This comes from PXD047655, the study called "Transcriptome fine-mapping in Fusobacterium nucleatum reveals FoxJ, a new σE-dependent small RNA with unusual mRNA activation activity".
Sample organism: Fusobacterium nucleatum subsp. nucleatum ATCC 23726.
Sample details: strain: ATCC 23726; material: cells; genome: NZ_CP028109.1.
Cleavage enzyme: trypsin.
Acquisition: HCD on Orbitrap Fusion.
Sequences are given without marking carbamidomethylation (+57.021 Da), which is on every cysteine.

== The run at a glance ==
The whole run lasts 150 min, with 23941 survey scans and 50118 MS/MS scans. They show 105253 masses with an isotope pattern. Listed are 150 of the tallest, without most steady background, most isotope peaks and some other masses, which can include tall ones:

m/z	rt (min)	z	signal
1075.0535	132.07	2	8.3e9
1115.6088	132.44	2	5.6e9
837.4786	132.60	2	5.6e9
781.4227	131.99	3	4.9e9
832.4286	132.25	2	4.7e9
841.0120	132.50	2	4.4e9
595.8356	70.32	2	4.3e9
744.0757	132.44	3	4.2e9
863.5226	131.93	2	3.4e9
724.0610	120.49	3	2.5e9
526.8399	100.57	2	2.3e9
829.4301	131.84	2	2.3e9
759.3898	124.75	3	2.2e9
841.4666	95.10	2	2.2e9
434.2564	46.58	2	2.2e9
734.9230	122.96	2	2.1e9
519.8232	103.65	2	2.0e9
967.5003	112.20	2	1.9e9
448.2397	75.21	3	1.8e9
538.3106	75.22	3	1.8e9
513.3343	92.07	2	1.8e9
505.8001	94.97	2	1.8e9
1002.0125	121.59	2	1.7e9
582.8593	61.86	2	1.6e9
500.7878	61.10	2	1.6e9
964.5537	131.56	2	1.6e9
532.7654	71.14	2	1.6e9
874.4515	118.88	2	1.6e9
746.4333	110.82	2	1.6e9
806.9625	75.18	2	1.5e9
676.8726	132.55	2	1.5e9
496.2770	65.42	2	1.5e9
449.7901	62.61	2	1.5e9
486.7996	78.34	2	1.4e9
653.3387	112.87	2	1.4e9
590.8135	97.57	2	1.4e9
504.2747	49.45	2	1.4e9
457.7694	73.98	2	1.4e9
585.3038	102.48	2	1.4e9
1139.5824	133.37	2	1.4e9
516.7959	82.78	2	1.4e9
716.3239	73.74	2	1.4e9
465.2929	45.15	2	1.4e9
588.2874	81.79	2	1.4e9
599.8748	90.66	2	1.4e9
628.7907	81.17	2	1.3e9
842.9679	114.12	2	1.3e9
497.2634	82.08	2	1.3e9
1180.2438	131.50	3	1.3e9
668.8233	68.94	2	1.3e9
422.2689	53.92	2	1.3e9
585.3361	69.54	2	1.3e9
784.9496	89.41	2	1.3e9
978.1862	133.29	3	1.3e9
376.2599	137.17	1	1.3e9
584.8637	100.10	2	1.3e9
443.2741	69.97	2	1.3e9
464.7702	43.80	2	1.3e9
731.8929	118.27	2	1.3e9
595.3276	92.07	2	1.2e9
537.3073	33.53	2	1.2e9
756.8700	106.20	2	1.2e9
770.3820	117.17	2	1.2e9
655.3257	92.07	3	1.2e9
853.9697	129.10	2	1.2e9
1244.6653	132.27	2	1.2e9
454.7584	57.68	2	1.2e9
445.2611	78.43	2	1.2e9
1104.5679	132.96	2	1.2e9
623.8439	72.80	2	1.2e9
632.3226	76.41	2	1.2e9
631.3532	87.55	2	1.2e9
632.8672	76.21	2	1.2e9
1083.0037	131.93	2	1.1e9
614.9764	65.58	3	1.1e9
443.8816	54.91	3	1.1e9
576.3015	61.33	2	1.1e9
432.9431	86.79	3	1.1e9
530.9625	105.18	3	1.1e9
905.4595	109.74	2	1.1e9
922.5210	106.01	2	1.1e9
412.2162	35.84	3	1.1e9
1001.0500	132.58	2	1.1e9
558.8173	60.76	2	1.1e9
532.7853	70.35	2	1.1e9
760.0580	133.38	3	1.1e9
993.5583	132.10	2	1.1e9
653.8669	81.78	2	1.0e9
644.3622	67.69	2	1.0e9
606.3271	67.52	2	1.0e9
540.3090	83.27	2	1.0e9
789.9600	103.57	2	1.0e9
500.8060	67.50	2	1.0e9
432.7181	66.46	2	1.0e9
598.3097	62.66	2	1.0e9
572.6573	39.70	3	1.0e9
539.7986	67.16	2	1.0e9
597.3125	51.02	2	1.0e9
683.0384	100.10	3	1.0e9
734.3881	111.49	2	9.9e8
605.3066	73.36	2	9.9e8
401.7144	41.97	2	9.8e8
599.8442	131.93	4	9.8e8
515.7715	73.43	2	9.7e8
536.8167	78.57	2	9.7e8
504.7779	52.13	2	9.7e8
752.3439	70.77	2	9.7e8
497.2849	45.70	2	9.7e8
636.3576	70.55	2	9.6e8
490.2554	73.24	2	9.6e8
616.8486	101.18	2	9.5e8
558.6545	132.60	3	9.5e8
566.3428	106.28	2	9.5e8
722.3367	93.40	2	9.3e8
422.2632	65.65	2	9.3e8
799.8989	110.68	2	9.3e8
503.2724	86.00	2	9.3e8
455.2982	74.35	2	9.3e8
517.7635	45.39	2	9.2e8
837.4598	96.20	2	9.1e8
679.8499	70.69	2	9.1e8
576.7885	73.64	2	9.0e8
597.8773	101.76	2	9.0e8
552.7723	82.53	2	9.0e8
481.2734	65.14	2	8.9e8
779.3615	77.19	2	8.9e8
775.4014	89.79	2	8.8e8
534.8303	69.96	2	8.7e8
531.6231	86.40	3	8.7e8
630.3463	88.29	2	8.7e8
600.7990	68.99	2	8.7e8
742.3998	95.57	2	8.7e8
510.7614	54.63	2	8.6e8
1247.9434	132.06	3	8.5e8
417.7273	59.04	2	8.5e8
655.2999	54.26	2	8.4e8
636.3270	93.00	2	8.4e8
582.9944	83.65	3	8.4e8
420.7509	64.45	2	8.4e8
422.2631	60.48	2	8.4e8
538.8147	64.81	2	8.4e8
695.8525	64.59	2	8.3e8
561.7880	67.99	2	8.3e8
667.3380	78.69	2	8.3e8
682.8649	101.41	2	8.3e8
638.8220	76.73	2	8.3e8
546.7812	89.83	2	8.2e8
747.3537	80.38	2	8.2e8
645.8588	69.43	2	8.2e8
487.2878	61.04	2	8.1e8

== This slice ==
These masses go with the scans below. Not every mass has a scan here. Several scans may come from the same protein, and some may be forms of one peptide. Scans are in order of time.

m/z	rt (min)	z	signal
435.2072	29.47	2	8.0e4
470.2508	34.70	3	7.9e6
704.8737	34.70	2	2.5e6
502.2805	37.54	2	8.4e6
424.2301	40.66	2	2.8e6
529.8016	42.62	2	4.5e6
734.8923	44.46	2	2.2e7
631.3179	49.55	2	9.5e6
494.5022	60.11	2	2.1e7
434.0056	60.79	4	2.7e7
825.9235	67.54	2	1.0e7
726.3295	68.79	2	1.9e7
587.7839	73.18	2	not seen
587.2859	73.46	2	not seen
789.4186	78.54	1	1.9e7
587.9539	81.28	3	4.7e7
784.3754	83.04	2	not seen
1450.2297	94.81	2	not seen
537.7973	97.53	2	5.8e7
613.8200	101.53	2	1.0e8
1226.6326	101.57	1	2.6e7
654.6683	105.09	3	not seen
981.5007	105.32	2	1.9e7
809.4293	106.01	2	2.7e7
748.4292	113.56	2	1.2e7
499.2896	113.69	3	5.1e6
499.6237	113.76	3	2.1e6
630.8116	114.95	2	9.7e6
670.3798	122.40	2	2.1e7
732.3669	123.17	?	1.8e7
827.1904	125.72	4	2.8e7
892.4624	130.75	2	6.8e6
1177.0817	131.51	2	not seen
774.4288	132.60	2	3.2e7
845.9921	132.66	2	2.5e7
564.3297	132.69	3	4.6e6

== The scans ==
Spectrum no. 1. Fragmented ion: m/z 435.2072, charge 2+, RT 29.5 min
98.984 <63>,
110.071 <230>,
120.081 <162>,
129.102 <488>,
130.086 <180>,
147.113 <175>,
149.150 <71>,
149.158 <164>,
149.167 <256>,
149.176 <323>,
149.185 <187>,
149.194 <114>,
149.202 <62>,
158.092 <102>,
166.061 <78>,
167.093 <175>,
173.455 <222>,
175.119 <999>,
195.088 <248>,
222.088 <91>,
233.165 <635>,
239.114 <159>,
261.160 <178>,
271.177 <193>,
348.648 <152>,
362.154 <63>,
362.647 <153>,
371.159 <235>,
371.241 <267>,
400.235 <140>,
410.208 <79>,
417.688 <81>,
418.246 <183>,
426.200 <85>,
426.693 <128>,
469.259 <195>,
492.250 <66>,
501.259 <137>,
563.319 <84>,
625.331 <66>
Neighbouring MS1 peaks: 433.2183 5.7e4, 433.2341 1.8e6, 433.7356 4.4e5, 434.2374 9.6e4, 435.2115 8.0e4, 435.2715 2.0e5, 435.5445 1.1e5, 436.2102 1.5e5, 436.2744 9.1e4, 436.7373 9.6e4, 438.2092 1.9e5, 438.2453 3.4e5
Annotation: no assignments
Match: no reliable match

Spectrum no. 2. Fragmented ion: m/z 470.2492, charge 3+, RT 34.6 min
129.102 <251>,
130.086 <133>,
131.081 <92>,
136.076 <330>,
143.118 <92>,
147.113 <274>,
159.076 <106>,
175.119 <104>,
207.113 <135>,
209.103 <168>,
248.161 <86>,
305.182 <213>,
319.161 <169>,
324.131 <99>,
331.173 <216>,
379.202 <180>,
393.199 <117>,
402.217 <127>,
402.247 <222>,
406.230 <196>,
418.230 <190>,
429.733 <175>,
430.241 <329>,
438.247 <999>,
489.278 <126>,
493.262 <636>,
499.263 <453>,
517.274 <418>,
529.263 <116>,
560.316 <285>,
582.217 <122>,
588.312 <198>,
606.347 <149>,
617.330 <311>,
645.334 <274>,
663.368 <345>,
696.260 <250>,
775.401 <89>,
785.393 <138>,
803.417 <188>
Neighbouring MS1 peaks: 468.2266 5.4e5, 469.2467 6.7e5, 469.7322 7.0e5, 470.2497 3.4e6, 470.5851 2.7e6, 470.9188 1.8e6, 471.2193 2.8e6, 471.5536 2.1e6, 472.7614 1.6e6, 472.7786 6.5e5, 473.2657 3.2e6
Annotation: y1-H2O = 129.102, y1-NH3 = 130.086, internal-SA-CO = 131.081, y1 = 147.113, internal-SA = 159.076, b4-NH3^2 = 207.113, y2 = 248.161, y3 = 305.182, b3 = 331.173, b9-H2O^2 = 393.199, y9-H2O^2 = 402.217, a4 = 402.247, y4 = 406.230, b4 = 430.241, a5 = 489.278, y5 = 493.262, b5-H2O = 499.263, b5 = 517.274, a6 = 560.316, b6 = 588.312, y6 = 606.347, b7 = 645.334, y7 = 663.368, b9-H2O = 785.393
Match: RSSVSAGTGISTGTK (prob. 0.90)
From: Lipoprotein (HMPREF0397_0608, D5RBM3)
Likely interfering peptide: AHDEENVAQVGDK/3 at m/z 471.22, with b2 = 209.103, y3 = 319.161, b3 = 324.131, y4 = 418.230, b5 = 582.217, y6 = 617.330, b6 = 696.260

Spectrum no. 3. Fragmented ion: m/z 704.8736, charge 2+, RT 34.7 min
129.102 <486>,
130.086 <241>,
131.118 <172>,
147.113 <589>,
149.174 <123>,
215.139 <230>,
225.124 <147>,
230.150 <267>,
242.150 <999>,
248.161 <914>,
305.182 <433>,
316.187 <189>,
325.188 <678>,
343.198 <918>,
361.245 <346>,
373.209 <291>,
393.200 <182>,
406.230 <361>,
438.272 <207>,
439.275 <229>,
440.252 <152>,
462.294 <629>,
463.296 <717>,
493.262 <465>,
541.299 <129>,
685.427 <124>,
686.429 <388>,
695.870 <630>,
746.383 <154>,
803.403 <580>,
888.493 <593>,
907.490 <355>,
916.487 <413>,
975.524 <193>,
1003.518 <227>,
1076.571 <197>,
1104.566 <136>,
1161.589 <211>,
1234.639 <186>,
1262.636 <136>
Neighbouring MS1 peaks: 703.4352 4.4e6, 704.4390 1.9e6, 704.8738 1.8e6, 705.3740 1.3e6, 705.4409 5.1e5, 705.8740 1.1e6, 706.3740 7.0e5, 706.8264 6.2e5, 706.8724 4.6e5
Same neutral mass as scan 2, in a different charge state and at about the same time. Recurring here: that scan's y1, y2, y3, y4 and y5.
Annotation: y1-H2O = 129.102, y1-NH3 = 130.086, y1 = 147.113, y2-H2O = 230.150, y2 = 248.161, y3 = 305.182, b9-H2O^2 = 393.200, y4 = 406.230, y5 = 493.262, parent-H2O^2 = 695.870, b8 = 746.383, b9 = 803.403, a10 = 888.493, b10 = 916.487, a11 = 975.524, b11 = 1003.518, a12 = 1076.571, b12 = 1104.566, b13 = 1161.589, y14-H2O = 1234.639, b14 = 1262.636
Match: RSSVSAGTGISTGTK (prob. 0.99)
From: Lipoprotein (HMPREF0397_0608, D5RBM3)

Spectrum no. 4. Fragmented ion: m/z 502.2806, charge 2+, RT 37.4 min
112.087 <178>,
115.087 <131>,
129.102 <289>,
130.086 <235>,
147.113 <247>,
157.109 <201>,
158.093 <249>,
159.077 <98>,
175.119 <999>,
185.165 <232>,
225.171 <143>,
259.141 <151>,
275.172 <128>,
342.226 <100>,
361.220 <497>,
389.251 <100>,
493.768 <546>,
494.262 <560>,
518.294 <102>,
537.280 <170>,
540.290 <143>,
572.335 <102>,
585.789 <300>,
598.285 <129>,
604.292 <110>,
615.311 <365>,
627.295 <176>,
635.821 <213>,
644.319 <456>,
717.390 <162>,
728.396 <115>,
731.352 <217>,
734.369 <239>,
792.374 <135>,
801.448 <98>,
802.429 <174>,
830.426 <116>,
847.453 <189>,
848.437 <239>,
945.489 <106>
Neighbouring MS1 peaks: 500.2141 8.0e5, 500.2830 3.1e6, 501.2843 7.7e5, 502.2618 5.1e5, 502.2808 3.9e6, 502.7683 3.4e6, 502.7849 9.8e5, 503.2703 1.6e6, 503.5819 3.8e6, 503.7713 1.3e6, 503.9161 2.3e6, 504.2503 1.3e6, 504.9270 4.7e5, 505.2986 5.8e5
Annotation: imm(R-NH3) = 112.087, y1-H2O = 157.109, y1-NH3 = 158.093, y1 = 175.119, y2-NH3 = 259.141, y3 = 389.251, parent-NH3^2 = 493.768, y4 = 518.294, b5-NH3 = 598.285, b5 = 615.311, b6 = 728.396, y6 = 734.369, y7-NH3 = 830.426, y7 = 847.453
Match: RISEEITR (prob. 0.99)
From: DNA integrity scanning protein DisA (disA, Q8RGW9)
Likely interfering peptide: RMLQDSVR/2 at m/z 502.77, with y3 = 361.220, b5 = 644.319, y6 = 717.390, b6 = 731.352

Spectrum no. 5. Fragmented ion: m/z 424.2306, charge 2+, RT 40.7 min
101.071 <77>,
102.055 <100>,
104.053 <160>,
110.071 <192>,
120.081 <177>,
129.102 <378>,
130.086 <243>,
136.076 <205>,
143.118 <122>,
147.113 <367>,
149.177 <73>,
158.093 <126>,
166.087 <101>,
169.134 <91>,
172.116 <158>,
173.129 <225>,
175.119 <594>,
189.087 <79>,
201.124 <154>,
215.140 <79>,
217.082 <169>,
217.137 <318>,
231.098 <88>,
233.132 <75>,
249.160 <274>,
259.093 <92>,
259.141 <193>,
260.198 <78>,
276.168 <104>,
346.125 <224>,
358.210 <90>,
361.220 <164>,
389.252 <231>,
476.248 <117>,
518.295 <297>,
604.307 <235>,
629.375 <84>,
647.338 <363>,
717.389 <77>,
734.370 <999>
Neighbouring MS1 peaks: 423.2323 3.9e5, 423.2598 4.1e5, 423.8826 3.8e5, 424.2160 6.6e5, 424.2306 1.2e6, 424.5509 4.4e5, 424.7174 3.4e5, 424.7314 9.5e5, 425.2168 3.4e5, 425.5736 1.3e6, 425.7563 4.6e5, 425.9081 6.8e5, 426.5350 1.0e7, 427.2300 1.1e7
Compared with scan 4, the neutral mass is about 156.10 Da lighter. Recurring here: that scan's y1, y3, y4 and y6.
Annotation: imm(E) = 102.055, y1-NH3 = 158.093, a2 = 173.129, y1 = 175.119, internal-SE-CO = 189.087, b2 = 201.124, internal-IT = 215.140, internal-SE = 217.082, internal-EE-CO = 231.098, internal-EE = 259.093, y2-NH3 = 259.141, y2 = 276.168, internal-SEE = 346.125, y3 = 389.252, y4 = 518.295, y5 = 647.338, y6 = 734.370
Match: ISEEITR (prob. 0.99)
From: DNA integrity scanning protein DisA (disA, Q8RGW9)
Likely interfering peptide: MLQDSVR/2 at m/z 424.72, with y3 = 361.220, y4 = 476.248, y5 = 604.307, y6 = 717.389

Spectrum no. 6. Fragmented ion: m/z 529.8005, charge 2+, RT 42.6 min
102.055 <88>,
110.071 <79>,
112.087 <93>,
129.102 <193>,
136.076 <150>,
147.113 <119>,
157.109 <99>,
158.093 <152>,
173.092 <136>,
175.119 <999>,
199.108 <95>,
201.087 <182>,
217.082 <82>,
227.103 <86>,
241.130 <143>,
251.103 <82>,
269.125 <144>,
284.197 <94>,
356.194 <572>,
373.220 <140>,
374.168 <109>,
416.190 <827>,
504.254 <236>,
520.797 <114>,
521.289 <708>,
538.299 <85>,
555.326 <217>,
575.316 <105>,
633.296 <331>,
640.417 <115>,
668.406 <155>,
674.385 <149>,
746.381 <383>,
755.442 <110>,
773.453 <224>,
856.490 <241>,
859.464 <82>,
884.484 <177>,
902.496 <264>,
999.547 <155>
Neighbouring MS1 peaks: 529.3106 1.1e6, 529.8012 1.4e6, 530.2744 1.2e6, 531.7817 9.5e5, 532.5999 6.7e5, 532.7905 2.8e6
Annotation: imm(E) = 102.055, imm(R-NH3) = 112.087, y1-H2O = 157.109, y1-NH3 = 158.093, y1 = 175.119, internal-SE = 217.082, b2-NH3 = 269.125, internal-VAI = 284.197, y3-NH3 = 374.168, parent-H2O^2 = 520.797, parent-NH3^2 = 521.289, b5-NH3 = 538.299, b5 = 555.326, y5 = 575.316, a6 = 640.417, b6 = 668.406, y6 = 674.385, b7 = 755.442, y7 = 773.453, a8 = 856.490, b8 = 884.484, y8 = 902.496
Match: REVVAISER (prob. 0.99)
From: DNA integrity scanning protein DisA (disA, Q8RGW9)

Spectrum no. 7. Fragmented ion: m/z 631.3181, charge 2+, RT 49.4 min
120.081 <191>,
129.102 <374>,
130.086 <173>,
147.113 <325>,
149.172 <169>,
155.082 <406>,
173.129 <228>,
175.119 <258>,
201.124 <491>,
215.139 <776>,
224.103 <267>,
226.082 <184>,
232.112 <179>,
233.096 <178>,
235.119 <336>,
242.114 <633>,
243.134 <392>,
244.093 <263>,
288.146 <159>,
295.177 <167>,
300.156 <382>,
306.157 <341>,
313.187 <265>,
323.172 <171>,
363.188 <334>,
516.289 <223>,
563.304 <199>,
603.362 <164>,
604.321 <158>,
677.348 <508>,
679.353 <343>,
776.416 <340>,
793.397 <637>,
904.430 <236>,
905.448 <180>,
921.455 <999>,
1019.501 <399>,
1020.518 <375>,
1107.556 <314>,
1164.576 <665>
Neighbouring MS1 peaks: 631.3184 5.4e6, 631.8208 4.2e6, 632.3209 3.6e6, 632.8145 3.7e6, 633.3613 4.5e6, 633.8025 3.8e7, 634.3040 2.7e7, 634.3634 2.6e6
Annotation: y1-H2O = 129.102, y1-NH3 = 130.086, y1 = 147.113, a2 = 215.139, b2 = 243.134, y3 = 363.188, y5 = 563.304, y6 = 677.348, y7 = 776.416, y9 = 1019.501
Match: LENEVNSLSEK (prob. 0.99)
From: Uncharacterized protein (HMPREF0397_0243, D5RAK8)
Likely interfering peptide: PGSVQNYNNLR/2 at m/z 631.32, with b2 = 155.082, y1 = 175.119, b3 = 242.114, y4 = 516.289, y5 = 679.353, y6 = 793.397, y7 = 921.455, y8 = 1020.518, y9 = 1107.556, y10 = 1164.576

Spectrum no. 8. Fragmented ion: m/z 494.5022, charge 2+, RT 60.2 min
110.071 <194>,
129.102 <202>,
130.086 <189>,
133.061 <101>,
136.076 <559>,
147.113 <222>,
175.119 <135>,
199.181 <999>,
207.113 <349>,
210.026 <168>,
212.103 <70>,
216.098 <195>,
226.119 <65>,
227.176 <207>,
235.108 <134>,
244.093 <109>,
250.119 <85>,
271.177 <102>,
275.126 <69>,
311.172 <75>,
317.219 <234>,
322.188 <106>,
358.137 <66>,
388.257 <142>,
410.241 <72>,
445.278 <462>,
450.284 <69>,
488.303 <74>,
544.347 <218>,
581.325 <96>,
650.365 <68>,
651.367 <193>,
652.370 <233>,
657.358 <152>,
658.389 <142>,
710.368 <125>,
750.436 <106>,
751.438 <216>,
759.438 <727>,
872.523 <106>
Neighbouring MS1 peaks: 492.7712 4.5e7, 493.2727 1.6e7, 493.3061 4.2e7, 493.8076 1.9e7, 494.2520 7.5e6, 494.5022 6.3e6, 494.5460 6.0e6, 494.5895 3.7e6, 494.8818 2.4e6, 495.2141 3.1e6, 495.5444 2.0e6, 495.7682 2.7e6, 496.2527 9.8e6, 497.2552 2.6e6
Annotation: no assignments
Match: no confident match

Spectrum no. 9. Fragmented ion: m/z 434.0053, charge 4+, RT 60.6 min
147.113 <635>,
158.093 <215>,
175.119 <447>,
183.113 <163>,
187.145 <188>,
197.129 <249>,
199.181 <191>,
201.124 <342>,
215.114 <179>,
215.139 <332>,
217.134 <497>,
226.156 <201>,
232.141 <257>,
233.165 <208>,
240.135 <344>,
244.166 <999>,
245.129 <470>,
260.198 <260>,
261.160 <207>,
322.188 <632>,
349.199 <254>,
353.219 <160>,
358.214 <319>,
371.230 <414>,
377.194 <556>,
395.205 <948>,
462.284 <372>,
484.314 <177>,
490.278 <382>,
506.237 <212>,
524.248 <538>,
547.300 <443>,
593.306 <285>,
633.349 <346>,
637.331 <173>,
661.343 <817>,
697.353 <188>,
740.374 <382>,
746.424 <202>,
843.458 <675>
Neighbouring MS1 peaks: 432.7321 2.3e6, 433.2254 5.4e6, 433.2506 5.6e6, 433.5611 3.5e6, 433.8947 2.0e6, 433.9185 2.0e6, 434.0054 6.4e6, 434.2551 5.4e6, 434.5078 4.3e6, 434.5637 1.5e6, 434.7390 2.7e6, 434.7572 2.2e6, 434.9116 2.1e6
Annotation: y1 = 147.113, y2 = 260.198, y3-H2O = 371.230, y7 = 843.458
Match: YKPFLIKPNKDELK (prob. 0.60)
From: 1-phosphofructokinase (pfkB, D5RB97), if the peptide is right
Likely interfering peptide: RGYIGNLEYGR/3 at m/z 433.23, with y1 = 175.119, y2 = 232.141, b3 = 377.194, y3 = 395.205, b4 = 490.278, y4 = 524.248, b5 = 547.300, y5 = 637.331, b6 = 661.343

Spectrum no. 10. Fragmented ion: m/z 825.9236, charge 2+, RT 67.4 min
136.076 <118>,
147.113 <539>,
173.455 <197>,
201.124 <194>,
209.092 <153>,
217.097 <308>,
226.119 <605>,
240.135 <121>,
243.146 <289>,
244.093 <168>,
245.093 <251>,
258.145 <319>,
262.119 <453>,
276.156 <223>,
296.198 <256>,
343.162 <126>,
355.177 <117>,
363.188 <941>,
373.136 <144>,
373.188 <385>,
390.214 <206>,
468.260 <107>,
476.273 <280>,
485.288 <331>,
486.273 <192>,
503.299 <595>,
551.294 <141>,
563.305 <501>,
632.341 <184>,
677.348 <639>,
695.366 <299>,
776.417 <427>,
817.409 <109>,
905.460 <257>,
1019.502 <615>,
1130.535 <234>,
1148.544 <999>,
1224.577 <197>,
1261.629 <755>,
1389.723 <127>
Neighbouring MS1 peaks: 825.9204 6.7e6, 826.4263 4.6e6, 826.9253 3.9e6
Compared with scan 7, this peptide measures about 389.21 Da heavier. The peaks in common include scan 7's y1, y3, y5, y6, y7 and y9. Moved by the same mass: scan 7's b2 to 632.341 (b5 here).
Annotation: y1 = 147.113, internal-SL = 201.124, internal-NK = 243.146, internal-EN = 244.093, b2-NH3 = 245.093, y2-H2O = 258.145, b2 = 262.119, y2 = 276.156, internal-NEV = 343.162, y3 = 363.188, internal-ENE = 373.136, b3-NH3 = 373.188, b3 = 390.214, y4 = 476.273, b4-H2O = 485.288, b4-NH3 = 486.273, b4 = 503.299, y5 = 563.305, b5 = 632.341, y6 = 677.348, y12^2 = 695.366, y7 = 776.417, parent-NH3^2 = 817.409, y8 = 905.460, y9 = 1019.502, y10-H2O = 1130.535, y10 = 1148.544, y11 = 1261.629, y12 = 1389.723
Match: FNKLENEVNSLSEK (prob. 0.99)
From: Uncharacterized protein (HMPREF0397_0243, D5RAK8)

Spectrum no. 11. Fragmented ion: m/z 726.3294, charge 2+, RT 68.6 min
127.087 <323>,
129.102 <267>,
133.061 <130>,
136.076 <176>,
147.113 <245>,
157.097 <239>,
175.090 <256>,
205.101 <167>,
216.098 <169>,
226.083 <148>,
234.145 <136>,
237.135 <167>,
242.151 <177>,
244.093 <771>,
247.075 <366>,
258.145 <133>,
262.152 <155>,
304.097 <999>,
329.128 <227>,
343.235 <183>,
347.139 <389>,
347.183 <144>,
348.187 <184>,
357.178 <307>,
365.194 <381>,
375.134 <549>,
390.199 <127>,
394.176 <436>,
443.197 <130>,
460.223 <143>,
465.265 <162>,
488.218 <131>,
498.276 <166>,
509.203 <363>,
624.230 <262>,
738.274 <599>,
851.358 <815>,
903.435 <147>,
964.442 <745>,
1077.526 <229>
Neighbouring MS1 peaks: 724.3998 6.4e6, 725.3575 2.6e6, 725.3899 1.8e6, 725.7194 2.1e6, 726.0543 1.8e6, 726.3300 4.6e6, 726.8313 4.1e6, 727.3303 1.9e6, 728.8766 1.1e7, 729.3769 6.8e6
Annotation: y1-H2O = 129.102, y1 = 147.113, y2 = 234.145, internal-GAI = 242.151, internal-DGA = 244.093, b2 = 247.075, b3 = 304.097, a4 = 347.139, internal-DGAI = 357.178, b4 = 375.134, y3 = 394.176, a5 = 460.223, b5 = 488.218, y4 = 509.203, y5 = 624.230, y6 = 738.274, y7 = 851.358, y8 = 964.442, y9 = 1077.526
Match: MDGAIILNDDCSK (prob. 0.99)
From: DNA integrity scanning protein DisA (disA, Q8RGW9)

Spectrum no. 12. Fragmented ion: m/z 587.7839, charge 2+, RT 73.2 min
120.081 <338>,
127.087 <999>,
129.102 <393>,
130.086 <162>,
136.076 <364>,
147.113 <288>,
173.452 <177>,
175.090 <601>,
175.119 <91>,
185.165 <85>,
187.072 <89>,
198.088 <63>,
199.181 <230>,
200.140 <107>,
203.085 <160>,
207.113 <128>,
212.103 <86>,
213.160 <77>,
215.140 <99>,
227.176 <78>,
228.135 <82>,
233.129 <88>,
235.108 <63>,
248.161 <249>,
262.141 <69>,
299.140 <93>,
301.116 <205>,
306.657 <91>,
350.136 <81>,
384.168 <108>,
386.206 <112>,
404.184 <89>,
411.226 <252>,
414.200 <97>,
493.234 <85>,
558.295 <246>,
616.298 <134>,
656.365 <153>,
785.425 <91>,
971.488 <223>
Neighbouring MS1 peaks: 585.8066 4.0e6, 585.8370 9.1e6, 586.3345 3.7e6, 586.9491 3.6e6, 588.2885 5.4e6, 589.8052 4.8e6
Annotation: imm(F) = 120.081, y1-H2O = 129.102, y1-NH3 = 130.086, imm(Y) = 136.076, y1 = 147.113, a2 = 175.090, internal-GE = 187.072, internal-NI-CO = 200.140, b2 = 203.085, internal-NI = 228.135, y2 = 248.161, internal-GEN = 301.116, y3 = 411.226, internal-GENI = 414.200, y4 = 558.295, y6 = 785.425, y8 = 971.488
Match: AMGENIFYTK at M+1 (prob. 0.99)
From: Putative glycogen debranching enzyme GlgX (HMPREF0397_1371, D5RDT6)

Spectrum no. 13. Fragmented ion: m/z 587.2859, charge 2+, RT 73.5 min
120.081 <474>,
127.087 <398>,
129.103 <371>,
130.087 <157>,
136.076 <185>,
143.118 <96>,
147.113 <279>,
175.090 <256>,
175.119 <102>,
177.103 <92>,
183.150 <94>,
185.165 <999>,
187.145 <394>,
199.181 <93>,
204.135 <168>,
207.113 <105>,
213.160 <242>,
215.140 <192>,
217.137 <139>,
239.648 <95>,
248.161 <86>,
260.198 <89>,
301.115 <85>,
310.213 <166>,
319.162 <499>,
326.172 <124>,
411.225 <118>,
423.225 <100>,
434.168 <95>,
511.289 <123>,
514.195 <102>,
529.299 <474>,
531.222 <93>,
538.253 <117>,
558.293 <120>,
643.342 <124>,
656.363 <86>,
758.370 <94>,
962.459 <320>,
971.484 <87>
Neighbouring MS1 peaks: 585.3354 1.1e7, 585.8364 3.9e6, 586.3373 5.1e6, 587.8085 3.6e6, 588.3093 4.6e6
Annotation: imm(F) = 120.081, y1-H2O = 129.103, y1-NH3 = 130.087, imm(Y) = 136.076, y1 = 147.113, a2 = 175.090, y2 = 248.161, internal-GEN = 301.115, y3 = 411.225, y4 = 558.293, y8 = 971.484
Match: AMGENIFYTK (prob. 0.99)
From: Putative glycogen debranching enzyme GlgX (HMPREF0397_1371, D5RDT6)
Likely interfering peptide: IVGFDNPIDGK/2 at m/z 587.81, with y2 = 204.135, b2 = 213.160, y3 = 319.162, y5 = 529.299, y6 = 643.342, y7 = 758.370, y9 = 962.459

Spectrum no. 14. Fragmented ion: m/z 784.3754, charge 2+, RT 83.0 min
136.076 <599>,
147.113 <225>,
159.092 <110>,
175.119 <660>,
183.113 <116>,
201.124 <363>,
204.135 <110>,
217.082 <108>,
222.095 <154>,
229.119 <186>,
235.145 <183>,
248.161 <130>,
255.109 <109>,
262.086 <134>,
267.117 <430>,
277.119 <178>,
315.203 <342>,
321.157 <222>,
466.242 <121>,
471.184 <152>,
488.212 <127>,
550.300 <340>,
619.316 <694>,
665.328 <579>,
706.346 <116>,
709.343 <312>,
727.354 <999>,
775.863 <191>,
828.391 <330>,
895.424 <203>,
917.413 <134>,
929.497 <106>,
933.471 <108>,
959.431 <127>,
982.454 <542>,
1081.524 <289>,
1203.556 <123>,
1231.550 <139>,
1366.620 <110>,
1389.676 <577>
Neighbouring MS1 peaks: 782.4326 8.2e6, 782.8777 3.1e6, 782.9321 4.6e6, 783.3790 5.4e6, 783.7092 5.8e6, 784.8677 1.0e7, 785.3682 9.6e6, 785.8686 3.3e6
Annotation: no assignments
Match: no reliable match
Part of the spectrum fits: DTDRVSWGWGAYR/2 at m/z 784.87, with y1 = 175.119, b2 = 217.082, y4 = 466.242, b4 = 488.212, y6 = 709.343, y7 = 895.424, b8 = 917.413, y8 = 982.454, y9 = 1081.524, b11 = 1231.550

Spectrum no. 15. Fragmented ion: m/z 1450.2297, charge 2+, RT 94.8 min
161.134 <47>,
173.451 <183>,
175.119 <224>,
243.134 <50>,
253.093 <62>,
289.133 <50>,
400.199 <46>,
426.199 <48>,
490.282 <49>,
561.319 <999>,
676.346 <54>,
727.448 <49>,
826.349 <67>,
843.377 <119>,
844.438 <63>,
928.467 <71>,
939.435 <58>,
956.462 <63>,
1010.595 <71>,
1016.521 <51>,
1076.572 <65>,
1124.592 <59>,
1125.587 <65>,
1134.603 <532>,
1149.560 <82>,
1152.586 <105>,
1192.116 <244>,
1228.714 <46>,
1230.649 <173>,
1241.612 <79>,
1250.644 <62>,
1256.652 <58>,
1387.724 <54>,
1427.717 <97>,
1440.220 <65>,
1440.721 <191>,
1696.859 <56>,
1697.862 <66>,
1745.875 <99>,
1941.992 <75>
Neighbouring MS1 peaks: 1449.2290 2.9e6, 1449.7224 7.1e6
Annotation: no assignments
Match: no reliable match

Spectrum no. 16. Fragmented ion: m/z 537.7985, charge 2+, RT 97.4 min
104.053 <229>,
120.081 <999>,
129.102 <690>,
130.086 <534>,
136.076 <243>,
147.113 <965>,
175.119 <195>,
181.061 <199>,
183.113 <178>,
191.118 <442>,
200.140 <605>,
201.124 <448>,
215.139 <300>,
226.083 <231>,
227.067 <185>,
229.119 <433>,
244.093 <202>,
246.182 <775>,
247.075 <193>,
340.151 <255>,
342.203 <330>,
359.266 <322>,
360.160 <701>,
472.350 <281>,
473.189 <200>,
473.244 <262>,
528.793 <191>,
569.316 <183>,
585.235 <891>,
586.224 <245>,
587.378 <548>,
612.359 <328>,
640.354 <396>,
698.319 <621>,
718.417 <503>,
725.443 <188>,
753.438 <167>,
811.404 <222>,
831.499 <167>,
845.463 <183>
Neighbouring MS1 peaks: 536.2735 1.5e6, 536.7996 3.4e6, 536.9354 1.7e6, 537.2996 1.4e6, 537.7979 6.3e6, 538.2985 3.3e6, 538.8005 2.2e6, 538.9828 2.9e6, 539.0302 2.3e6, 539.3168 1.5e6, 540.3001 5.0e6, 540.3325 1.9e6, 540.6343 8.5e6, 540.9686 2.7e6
Annotation: imm(M) = 104.053, y1-H2O = 129.102, y1-NH3 = 130.086, y1 = 147.113, internal-DL-CO = 201.124, b2-H2O = 226.083, b2-NH3 = 227.067, internal-DL = 229.119, b2 = 244.093, y2 = 246.182, internal-MD = 247.075, b3-NH3 = 340.151, internal-DII = 342.203, y3 = 359.266, internal-DLM = 360.160, y4 = 472.350, internal-LMDI = 473.244, parent-H2O^2 = 528.793, b5-H2O = 585.235, b5-NH3 = 586.224, y5 = 587.378, b6-H2O = 698.319, y6 = 718.417, b7-H2O = 811.404, y7 = 831.499
Match: QDLMDIIVK (prob. 0.99)
From: DNA integrity scanning protein DisA (disA, Q8RGW9)

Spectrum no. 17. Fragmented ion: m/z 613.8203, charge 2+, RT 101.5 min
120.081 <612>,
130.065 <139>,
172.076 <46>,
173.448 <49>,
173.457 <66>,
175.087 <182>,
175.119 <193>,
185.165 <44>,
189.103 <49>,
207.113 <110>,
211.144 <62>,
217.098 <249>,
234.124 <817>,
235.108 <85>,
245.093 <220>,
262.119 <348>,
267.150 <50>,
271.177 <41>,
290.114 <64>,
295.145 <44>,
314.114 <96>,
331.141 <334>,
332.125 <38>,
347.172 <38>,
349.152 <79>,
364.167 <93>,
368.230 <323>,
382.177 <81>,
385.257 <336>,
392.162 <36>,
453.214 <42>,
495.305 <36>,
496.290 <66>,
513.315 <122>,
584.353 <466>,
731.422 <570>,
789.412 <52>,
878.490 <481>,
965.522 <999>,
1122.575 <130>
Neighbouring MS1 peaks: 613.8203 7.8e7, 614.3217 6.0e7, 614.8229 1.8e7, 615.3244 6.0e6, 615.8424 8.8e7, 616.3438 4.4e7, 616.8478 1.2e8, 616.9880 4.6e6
Annotation: imm(F) = 120.081, y1 = 175.119, internal-FS-CO = 207.113, internal-PL = 211.144, internal-FS-H2O = 217.098, a2 = 234.124, internal-FS = 235.108, b2-NH3 = 245.093, b2 = 262.119, internal-FF-CO = 267.150, y2-NH3 = 271.177, internal-FF = 295.145, b3-H2O = 331.141, b3-NH3 = 332.125, internal-FAQ = 347.172, b3 = 349.152, internal-FSF-H2O = 364.167, y3-NH3 = 368.230, internal-FSF = 382.177, y3 = 385.257, internal-SFFA = 453.214, y4-H2O = 495.305, y4-NH3 = 496.290, y4 = 513.315, y5 = 584.353, y6 = 731.422, y7 = 878.490, y8 = 965.522
Match: NFSFFAQPLR (prob. 0.99)
From: 1-phosphofructokinase (pfkB, D5RB97)

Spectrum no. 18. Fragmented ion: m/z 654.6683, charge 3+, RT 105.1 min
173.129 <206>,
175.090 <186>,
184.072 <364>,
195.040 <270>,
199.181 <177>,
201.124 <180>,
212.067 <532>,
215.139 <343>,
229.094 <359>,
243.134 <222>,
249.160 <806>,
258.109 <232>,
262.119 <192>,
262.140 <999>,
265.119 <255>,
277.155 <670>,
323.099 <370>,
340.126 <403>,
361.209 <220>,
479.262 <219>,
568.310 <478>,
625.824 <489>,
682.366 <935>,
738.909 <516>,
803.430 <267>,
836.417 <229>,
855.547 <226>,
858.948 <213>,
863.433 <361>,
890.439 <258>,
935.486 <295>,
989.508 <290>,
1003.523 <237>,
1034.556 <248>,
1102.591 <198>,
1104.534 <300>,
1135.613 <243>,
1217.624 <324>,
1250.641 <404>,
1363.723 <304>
Annotation: b2-NH3 = 212.067, internal-EI-CO = 215.139, b2 = 229.094, internal-EI = 243.134, internal-QE = 258.109, y2 = 262.140, b3-NH3 = 340.126, y3 = 361.209, y9^2 = 568.310, y10^2 = 625.824, y11^2 = 682.366, y12^2 = 738.909, y13^2 = 803.430, y14-NH3^2 = 858.948, y9 = 1135.613, y10 = 1250.641, y11 = 1363.723
Match: NNQEIIDYVRENLVDK (prob. 0.99)
From: 1-phosphofructokinase (pfkB, D5RB97)

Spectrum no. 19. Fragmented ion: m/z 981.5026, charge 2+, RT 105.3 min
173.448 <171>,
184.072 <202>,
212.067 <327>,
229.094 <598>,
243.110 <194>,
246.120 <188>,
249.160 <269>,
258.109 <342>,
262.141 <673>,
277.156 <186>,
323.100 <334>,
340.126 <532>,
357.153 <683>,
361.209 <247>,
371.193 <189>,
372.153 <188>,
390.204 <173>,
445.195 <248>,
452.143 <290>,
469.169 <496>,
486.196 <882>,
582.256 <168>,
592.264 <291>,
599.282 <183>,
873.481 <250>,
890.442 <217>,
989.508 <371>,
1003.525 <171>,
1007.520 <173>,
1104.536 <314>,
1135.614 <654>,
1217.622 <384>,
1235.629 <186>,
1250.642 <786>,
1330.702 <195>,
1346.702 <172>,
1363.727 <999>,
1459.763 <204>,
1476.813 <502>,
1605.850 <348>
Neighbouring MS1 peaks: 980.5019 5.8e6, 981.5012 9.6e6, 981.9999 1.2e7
The same neutral mass as scan 18, in a different charge state and at about the same time. Recurring here: scan 18's b2, y2, y3, y9, y10 and y11.
Annotation: b2-NH3 = 212.067, b2 = 229.094, internal-NQ = 243.110, internal-QE = 258.109, y2 = 262.141, b3-NH3 = 340.126, b3 = 357.153, y3 = 361.209, internal-QEI = 371.193, internal-NQE = 372.153, b4-NH3 = 469.169, b4 = 486.196, b5-NH3 = 582.256, b5 = 599.282, y7 = 873.481, y9 = 1135.614, y10 = 1250.642, y11-NH3 = 1346.702, y11 = 1363.727, y12 = 1476.813, y13 = 1605.850
Match: NNQEIIDYVRENLVDK (prob. 0.99)
From: 1-phosphofructokinase (pfkB, D5RB97)

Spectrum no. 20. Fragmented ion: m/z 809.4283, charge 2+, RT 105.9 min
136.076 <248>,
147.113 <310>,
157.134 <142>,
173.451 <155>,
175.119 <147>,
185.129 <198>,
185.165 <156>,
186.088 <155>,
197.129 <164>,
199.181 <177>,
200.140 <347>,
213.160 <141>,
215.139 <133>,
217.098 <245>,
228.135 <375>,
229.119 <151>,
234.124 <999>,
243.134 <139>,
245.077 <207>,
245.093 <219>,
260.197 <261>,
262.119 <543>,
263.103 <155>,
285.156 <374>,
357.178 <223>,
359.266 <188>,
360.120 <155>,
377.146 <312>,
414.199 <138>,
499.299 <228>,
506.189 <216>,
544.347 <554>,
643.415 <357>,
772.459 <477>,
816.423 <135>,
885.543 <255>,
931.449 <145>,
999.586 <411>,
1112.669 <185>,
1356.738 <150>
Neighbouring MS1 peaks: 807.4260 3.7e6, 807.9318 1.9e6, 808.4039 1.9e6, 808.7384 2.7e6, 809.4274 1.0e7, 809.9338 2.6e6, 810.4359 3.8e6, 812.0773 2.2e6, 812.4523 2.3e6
Annotation: y1 = 147.113, internal-VL-CO = 185.165, internal-GQ = 186.088, internal-LN-CO = 200.140, internal-VL = 213.160, internal-EL-CO = 215.139, internal-LN = 228.135, internal-EV = 229.119, a2 = 234.124, internal-EL = 243.134, internal-DE = 245.077, b2-NH3 = 245.093, y2 = 260.197, b2 = 262.119, internal-FD = 263.103, internal-VGQ = 285.156, internal-ELN = 357.178, y3 = 359.266, b3-NH3 = 360.120, b3 = 377.146, internal-EVGQ = 414.199, b4 = 506.189, y5 = 544.347, y6 = 643.415, y7 = 772.459, y8 = 885.543, y9 = 999.586, y10 = 1112.669, y12 = 1356.738
Match: NFDELNIEVGQVLK (prob. 0.99)
From: DNA integrity scanning protein DisA (disA, Q8RGW9)

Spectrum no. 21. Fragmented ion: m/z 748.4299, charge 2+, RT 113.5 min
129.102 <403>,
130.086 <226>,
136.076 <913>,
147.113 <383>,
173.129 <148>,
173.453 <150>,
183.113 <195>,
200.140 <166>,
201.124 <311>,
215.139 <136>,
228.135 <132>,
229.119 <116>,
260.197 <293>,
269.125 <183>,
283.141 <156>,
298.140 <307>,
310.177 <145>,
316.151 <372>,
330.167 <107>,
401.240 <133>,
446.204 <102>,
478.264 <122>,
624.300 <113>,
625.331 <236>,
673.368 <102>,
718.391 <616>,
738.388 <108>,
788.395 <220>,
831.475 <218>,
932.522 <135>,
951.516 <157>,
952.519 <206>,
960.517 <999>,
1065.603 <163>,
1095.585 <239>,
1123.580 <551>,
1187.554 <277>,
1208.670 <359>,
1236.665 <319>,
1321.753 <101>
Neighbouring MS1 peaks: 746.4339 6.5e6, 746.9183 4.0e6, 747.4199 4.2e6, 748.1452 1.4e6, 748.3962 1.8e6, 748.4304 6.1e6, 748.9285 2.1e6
Annotation: y1-H2O = 129.102, y1-NH3 = 130.086, imm(Y) = 136.076, y1 = 147.113, internal-DL-CO = 201.124, internal-DL = 229.119, y2 = 260.197, b6 = 718.391, b7 = 831.475, a8 = 932.522, b8 = 960.517, a9 = 1095.585, b9 = 1123.580, a10 = 1208.670, b10 = 1236.665, y11-H2O = 1321.753
Match: RAVLYDLEYLLK (prob. 0.99)
From: Uncharacterized protein (HMPREF0397_0243, D5RAK8)

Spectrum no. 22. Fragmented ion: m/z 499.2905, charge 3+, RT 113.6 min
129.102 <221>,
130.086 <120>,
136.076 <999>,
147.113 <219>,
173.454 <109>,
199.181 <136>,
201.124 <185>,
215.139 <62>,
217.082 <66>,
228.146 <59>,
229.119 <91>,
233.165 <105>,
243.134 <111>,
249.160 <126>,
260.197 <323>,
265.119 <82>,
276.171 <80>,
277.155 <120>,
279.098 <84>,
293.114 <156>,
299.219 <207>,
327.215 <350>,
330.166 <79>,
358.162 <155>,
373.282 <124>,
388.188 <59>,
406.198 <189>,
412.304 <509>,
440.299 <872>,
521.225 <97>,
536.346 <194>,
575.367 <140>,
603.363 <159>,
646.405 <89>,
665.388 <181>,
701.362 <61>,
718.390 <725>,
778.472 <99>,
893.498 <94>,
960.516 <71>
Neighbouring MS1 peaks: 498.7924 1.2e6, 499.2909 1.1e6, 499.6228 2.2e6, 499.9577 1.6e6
Same neutral mass as scan 21, in a different charge state and at about the same time. The peaks in common include scan 21's b6, b8, y1 and y2.
Annotation: y1-H2O = 129.102, y1-NH3 = 130.086, imm(Y) = 136.076, y1 = 147.113, internal-DL-CO = 201.124, internal-LE-CO = 215.139, b2 = 228.146, internal-DL = 229.119, internal-LE = 243.134, internal-LY-CO = 249.160, y2 = 260.197, internal-EY-CO = 265.119, internal-LY = 277.155, internal-YD = 279.098, internal-EY = 293.114, a3 = 299.219, b3 = 327.215, internal-DLE = 358.162, y3 = 373.282, internal-LEY-H2O = 388.188, internal-LEY = 406.198, a4 = 412.304, b4 = 440.299, internal-YDLE = 521.225, y4 = 536.346, a5 = 575.367, b5 = 603.363, y5 = 665.388, b6-NH3 = 701.362, b6 = 718.390, y6 = 778.472, y7 = 893.498, b8 = 960.516
Match: RAVLYDLEYLLK (prob. 0.99)
From: Uncharacterized protein (HMPREF0397_0243, D5RAK8)

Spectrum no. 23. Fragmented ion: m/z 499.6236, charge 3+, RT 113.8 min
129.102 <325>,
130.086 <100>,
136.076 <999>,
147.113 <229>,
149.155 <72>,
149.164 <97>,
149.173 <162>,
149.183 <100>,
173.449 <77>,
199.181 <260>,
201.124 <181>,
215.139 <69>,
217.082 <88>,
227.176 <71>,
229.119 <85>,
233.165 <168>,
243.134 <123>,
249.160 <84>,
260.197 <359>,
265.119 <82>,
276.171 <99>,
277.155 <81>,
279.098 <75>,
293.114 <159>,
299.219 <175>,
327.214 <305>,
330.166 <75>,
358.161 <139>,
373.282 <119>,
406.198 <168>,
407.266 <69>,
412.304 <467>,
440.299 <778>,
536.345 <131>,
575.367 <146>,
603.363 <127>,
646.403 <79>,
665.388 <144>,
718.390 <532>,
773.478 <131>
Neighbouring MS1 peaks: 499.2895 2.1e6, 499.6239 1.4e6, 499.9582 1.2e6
Annotation: y1-H2O = 129.102, y1-NH3 = 130.086, imm(Y) = 136.076, y1 = 147.113, internal-LL-CO = 199.181, internal-DL-CO = 201.124, internal-LE-CO = 215.139, internal-LL = 227.176, internal-DL = 229.119, internal-LE = 243.134, internal-LY-CO = 249.160, y2 = 260.197, internal-EY-CO = 265.119, internal-LY = 277.155, internal-YD = 279.098, internal-EY = 293.114, a3 = 299.219, b3 = 327.214, internal-DLE = 358.161, y3 = 373.282, internal-LEY = 406.198, a4 = 412.304, b4 = 440.299, y4 = 536.345, a5 = 575.367, b5 = 603.363, y5 = 665.388, b6 = 718.390
Match: RAVLYDLEYLLK at M+1 (prob. 0.99)
From: Uncharacterized protein (HMPREF0397_0243, D5RAK8)

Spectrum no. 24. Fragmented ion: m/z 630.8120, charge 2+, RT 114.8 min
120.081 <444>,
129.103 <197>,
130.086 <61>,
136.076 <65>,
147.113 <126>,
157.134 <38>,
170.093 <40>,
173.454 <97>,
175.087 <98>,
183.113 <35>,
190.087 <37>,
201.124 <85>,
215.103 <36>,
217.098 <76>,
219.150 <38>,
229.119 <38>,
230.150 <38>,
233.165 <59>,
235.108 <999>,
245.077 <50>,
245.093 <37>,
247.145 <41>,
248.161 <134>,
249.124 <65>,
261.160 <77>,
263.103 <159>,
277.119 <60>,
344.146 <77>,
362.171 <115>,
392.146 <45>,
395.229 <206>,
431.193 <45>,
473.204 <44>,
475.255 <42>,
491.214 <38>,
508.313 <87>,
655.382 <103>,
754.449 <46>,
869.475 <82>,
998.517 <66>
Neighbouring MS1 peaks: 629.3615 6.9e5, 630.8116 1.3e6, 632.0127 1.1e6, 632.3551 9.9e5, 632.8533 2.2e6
Annotation: imm(F) = 120.081, y1-H2O = 129.103, y1-NH3 = 130.086, y1 = 147.113, internal-DV = 215.103, internal-VF-CO = 219.150, y2-H2O = 230.150, internal-FL-CO = 233.165, a2 = 235.108, internal-ED = 245.077, b2-H2O = 245.093, internal-VF = 247.145, y2 = 248.161, internal-FT = 249.124, internal-FL = 261.160, b2 = 263.103, internal-FE = 277.119, internal-EDV = 344.146, internal-DVF = 362.171, b3 = 392.146, y3 = 395.229, internal-DVFL = 475.255, internal-FEDV = 491.214, y4 = 508.313, y5 = 655.382, y6 = 754.449, y7 = 869.475, y8 = 998.517
Match: DFEDVFLFTK (prob. 0.99)
From: Putative glycogen debranching enzyme GlgX (HMPREF0397_1371, D5RDT6)

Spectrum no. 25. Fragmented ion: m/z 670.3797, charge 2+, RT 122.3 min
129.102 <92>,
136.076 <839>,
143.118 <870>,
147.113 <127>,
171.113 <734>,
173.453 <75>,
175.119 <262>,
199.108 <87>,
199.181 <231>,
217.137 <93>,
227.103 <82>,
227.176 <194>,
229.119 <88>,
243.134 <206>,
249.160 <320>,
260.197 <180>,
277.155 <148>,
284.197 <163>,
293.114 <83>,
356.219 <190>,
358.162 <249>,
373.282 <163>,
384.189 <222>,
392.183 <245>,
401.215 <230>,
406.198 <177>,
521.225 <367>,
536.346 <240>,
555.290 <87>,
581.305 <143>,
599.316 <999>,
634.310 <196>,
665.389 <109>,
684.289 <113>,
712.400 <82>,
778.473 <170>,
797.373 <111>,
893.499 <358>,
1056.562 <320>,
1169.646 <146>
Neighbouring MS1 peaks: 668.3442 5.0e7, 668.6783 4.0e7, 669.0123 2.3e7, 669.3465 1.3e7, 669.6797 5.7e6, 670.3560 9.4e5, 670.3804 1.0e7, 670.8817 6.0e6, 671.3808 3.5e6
Relative to scan 22, the neutral mass is about 156.10 Da lighter. The peaks in common include that scan's y1, y2, y3, y4, y5, y6 and y7. Shifted by that mass: that scan's b3 to 171.113 (b2 here), b4 to 284.197 (b3 here).
Annotation: y1-H2O = 129.102, imm(Y) = 136.076, a2 = 143.118, y1 = 147.113, b2 = 171.113, internal-LL-CO = 199.181, internal-LL = 227.176, internal-DL = 229.119, internal-LE = 243.134, internal-LY-CO = 249.160, y2 = 260.197, internal-LY = 277.155, b3 = 284.197, internal-EY = 293.114, internal-DLE = 358.162, y3 = 373.282, internal-LYD = 392.183, internal-LEY = 406.198, internal-YDLE = 521.225, y4 = 536.346, y5 = 665.389, y6 = 778.473, y7 = 893.499, y8 = 1056.562, y9 = 1169.646
Match: AVLYDLEYLLK (prob. 0.99)
From: Uncharacterized protein (HMPREF0397_0243, D5RAK8)

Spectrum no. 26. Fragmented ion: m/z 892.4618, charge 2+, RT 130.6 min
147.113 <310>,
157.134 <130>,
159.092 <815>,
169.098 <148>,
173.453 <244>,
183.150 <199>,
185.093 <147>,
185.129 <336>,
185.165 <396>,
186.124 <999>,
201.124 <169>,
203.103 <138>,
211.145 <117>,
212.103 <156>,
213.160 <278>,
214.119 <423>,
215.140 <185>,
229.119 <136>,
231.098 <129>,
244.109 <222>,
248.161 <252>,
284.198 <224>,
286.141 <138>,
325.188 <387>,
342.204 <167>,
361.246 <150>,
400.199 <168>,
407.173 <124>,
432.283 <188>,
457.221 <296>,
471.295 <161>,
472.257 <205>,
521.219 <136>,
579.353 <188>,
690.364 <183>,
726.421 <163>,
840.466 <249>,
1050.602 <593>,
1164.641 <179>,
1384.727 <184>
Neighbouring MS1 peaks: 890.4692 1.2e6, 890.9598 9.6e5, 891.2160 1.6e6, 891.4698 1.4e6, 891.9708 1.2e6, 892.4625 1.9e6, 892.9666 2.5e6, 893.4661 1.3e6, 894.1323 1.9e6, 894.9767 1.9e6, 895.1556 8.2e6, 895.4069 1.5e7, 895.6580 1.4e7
Annotation: y1 = 147.113, internal-AL-CO = 157.134, imm(W) = 159.092, internal-PI-CO = 183.150, internal-AL = 185.129, a2 = 186.124, internal-PI = 211.145, internal-NP = 212.103, b2 = 214.119, internal-LT = 215.140, internal-WG = 244.109, y2 = 248.161, internal-NPI = 325.188, y3 = 361.246, b3 = 400.199, internal-WGY = 407.173, y4 = 432.283, b4 = 457.221, internal-PINF = 472.257, internal-WGYN = 521.219, y5 = 579.353, internal-PINFFA = 690.364, y6 = 726.421, y7 = 840.466, y9 = 1050.602, y10 = 1164.641, y12 = 1384.727
Match: NVWGYNPINFFALTK (prob. 0.99)
From: Putative glycogen debranching enzyme GlgX (HMPREF0397_1371, D5RDT6)

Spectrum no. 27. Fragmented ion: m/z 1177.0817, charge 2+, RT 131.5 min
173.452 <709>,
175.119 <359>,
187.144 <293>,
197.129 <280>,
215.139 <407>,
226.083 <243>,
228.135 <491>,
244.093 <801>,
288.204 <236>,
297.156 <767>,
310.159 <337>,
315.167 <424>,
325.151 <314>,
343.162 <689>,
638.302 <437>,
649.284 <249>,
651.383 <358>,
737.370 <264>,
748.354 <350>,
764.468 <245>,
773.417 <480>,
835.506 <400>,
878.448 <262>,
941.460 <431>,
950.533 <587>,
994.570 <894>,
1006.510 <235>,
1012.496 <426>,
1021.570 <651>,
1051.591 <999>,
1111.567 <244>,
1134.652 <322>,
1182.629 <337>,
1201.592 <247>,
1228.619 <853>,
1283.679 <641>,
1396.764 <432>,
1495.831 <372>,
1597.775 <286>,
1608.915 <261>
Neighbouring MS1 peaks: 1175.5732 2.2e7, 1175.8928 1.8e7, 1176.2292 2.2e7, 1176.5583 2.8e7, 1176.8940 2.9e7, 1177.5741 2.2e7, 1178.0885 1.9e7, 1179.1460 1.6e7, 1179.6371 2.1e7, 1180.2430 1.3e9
Annotation: b2-H2O = 226.083, internal-VGA = 228.135, b2 = 244.093, a3 = 315.167, b3-H2O = 325.151, b3 = 343.162, y5 = 638.302, y6 = 737.370, y9 = 1012.496, y10 = 1111.567, y16 = 1597.775
Match: ENVVNTVGAGDSVVAGFVSCMLK (prob. 0.90)
From: 1-phosphofructokinase (pfkB, D5RB97)

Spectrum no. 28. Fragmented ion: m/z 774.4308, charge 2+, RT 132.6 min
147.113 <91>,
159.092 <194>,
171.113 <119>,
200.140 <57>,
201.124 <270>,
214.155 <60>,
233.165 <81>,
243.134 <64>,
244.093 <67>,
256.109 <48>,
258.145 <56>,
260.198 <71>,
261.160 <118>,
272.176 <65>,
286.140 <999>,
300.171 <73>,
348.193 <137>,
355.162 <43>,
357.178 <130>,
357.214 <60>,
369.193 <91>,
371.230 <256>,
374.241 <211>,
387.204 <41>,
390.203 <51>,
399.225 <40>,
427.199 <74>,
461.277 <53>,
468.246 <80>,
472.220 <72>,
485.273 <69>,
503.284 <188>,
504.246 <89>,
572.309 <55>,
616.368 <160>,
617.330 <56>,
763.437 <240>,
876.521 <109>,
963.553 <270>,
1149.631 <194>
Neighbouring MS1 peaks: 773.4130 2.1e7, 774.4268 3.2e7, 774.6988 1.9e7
Annotation: y1 = 147.113, imm(W) = 159.092, b2 = 171.113, internal-SI = 201.124, internal-IF-CO = 233.165, internal-LE = 243.134, internal-EN = 244.093, a3 = 258.145, y2 = 260.198, internal-IF = 261.160, internal-IW-CO = 272.176, b3 = 286.140, internal-IW = 300.171, internal-SIF = 348.193, internal-LEN = 357.178, y3-NH3 = 357.214, internal-IWS-H2O = 369.193, a4 = 371.230, y3 = 374.241, internal-IWS = 387.204, internal-FLE = 390.203, b4 = 399.225, internal-SIFL = 461.277, internal-GDIW = 472.220, y4-H2O = 485.273, y4 = 503.284, internal-FLEN = 504.246, y5 = 616.368, y6 = 763.437, y7 = 876.521, y8 = 963.553, y9 = 1149.631
Match: LGDIWSIFLENIK (prob. 0.99)
From: Putative glycogen debranching enzyme GlgX (HMPREF0397_1371, D5RDT6)

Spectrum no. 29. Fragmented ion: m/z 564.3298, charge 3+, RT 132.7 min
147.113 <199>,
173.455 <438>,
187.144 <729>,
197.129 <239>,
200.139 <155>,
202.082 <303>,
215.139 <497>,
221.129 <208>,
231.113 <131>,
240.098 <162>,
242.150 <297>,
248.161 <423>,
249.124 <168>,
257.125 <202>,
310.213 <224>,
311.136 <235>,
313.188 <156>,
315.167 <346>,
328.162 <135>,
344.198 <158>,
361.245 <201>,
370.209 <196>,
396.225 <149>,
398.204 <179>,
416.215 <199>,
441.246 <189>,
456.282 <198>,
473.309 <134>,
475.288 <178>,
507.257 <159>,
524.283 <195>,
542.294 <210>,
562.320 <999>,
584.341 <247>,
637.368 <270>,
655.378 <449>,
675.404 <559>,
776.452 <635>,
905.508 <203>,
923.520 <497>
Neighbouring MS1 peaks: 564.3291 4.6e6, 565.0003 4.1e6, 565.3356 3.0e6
Annotation: y1 = 147.113, a2 = 187.144, b2-H2O = 197.129, internal-SN = 202.082, b2 = 215.139, internal-FT-CO = 221.129, internal-FT-H2O = 231.113, internal-LQ = 242.150, y2 = 248.161, internal-FT = 249.124, internal-QQ = 257.125, b3-H2O = 310.213, internal-QAI = 313.188, internal-ISN = 315.167, internal-QQA = 328.162, y3 = 361.245, internal-LQQ = 370.209, internal-TISN = 416.215, internal-LQQA = 441.246, b4 = 456.282, y4 = 475.288, y5 = 562.320, b5 = 584.341, b6-H2O = 637.368, b6 = 655.378, y6 = 675.404, y7 = 776.452, y8-H2O = 905.508, y8 = 923.520
Match: LTLQQAIFTISNLTK (prob. 0.99)
From: Uncharacterized protein (HMPREF0397_0243, D5RAK8)

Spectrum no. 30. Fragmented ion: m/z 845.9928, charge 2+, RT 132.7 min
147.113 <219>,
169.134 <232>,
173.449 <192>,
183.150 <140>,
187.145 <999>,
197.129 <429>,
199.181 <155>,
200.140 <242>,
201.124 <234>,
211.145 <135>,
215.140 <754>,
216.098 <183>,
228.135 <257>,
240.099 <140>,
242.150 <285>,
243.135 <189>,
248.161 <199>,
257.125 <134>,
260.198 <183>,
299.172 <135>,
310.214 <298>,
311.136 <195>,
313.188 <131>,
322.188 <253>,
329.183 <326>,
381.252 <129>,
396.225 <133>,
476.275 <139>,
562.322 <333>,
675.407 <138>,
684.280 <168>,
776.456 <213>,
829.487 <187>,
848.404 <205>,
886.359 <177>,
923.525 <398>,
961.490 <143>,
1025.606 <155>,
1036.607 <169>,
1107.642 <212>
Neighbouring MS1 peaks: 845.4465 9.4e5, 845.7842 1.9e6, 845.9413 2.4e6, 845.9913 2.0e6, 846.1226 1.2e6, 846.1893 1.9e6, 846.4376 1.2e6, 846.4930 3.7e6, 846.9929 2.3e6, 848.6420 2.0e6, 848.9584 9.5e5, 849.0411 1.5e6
The same neutral mass as scan 29, at another charge and at about the same time. The peaks in common include that scan's b2, y1, y2, y5, y6, y7 and y8.
Annotation: y1 = 147.113, a2 = 187.145, b2-H2O = 197.129, internal-NL-CO = 200.140, internal-IS = 201.124, b2 = 215.140, internal-NL = 228.135, internal-LQ = 242.150, y2 = 248.161, internal-QQ = 257.125, b3-H2O = 310.214, internal-QAI = 313.188, internal-NLT = 329.183, y5 = 562.322, y6 = 675.407, y7 = 776.456, y8 = 923.525, y9 = 1036.607, y10 = 1107.642
Match: LTLQQAIFTISNLTK (prob. 0.99)
From: Uncharacterized protein (HMPREF0397_0243, D5RAK8)

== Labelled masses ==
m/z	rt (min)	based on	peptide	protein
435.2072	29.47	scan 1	unlabelled	-
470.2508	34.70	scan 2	RSSVSAGTGISTGTK	Lipoprotein (D5RBM3)
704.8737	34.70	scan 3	RSSVSAGTGISTGTK	Lipoprotein (D5RBM3)
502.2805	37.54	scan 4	RISEEITR	disA
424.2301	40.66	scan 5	ISEEITR	disA
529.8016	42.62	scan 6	REVVAISER	disA
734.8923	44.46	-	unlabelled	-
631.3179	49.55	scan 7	LENEVNSLSEK	Uncharacterized protein (D5RAK8)
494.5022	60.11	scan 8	unlabelled	-
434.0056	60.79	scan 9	YKPFLIKPNKDELK (uncertain)	pfkB, if the peptide is right
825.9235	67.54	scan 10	FNKLENEVNSLSEK	Uncharacterized protein (D5RAK8)
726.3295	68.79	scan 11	MDGAIILNDDCSK	disA
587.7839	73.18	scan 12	AMGENIFYTK at M+1	Putative glycogen debranching enzyme GlgX (D5RDT6)
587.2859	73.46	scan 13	AMGENIFYTK	Putative glycogen debranching enzyme GlgX (D5RDT6)
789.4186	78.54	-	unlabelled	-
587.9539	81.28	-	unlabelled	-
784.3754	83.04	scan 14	unlabelled	-
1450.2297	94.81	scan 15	unlabelled	-
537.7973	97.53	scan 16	QDLMDIIVK	disA
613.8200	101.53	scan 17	NFSFFAQPLR	pfkB
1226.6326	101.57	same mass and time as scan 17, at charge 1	NFSFFAQPLR	pfkB
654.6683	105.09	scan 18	NNQEIIDYVRENLVDK	pfkB
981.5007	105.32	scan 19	NNQEIIDYVRENLVDK	pfkB
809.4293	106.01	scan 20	NFDELNIEVGQVLK	disA
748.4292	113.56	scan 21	RAVLYDLEYLLK	Uncharacterized protein (D5RAK8)
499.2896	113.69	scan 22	RAVLYDLEYLLK	Uncharacterized protein (D5RAK8)
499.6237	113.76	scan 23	RAVLYDLEYLLK at M+1	Uncharacterized protein (D5RAK8)
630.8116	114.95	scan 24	DFEDVFLFTK	Putative glycogen debranching enzyme GlgX (D5RDT6)
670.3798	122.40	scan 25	AVLYDLEYLLK	Uncharacterized protein (D5RAK8)
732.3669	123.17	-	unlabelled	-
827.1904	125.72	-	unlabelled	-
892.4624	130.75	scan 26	NVWGYNPINFFALTK	Putative glycogen debranching enzyme GlgX (D5RDT6)
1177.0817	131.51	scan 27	ENVVNTVGAGDSVVAGFVSCMLK	pfkB
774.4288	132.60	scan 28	LGDIWSIFLENIK	Putative glycogen debranching enzyme GlgX (D5RDT6)
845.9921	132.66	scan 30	LTLQQAIFTISNLTK	Uncharacterized protein (D5RAK8)
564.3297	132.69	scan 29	LTLQQAIFTISNLTK	Uncharacterized protein (D5RAK8)

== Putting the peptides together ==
- Scans 4, 5, 6, 11, 16 and 20: 6 peptides of DNA integrity scanning protein DisA (disA, Q8RGW9). These scans cover residues 4-12, 68-80, 115-123, 140-153 and 195-202 of its 349 residues.
- Scans 7, 10, 21, 22, 23, 25, 29 and 30: 5 peptides of Uncharacterized protein (HMPREF0397_0243, D5RAK8). These scans cover residues 3-17, 96-107 and 134-147 of its 166 residues.
- Scans 12, 13, 24, 26 and 28: 4 peptides of Putative glycogen debranching enzyme GlgX (HMPREF0397_1371, D5RDT6). These scans cover residues 58-70, 189-203, 257-266 and 520-529 of its 645 residues.
- Scans 17, 18, 19 and 27: 3 peptides of 1-phosphofructokinase (pfkB, D5RB97). These scans cover residues 200-215, 234-243 and 246-268 of its 314 residues. Scan 9 may belong here too.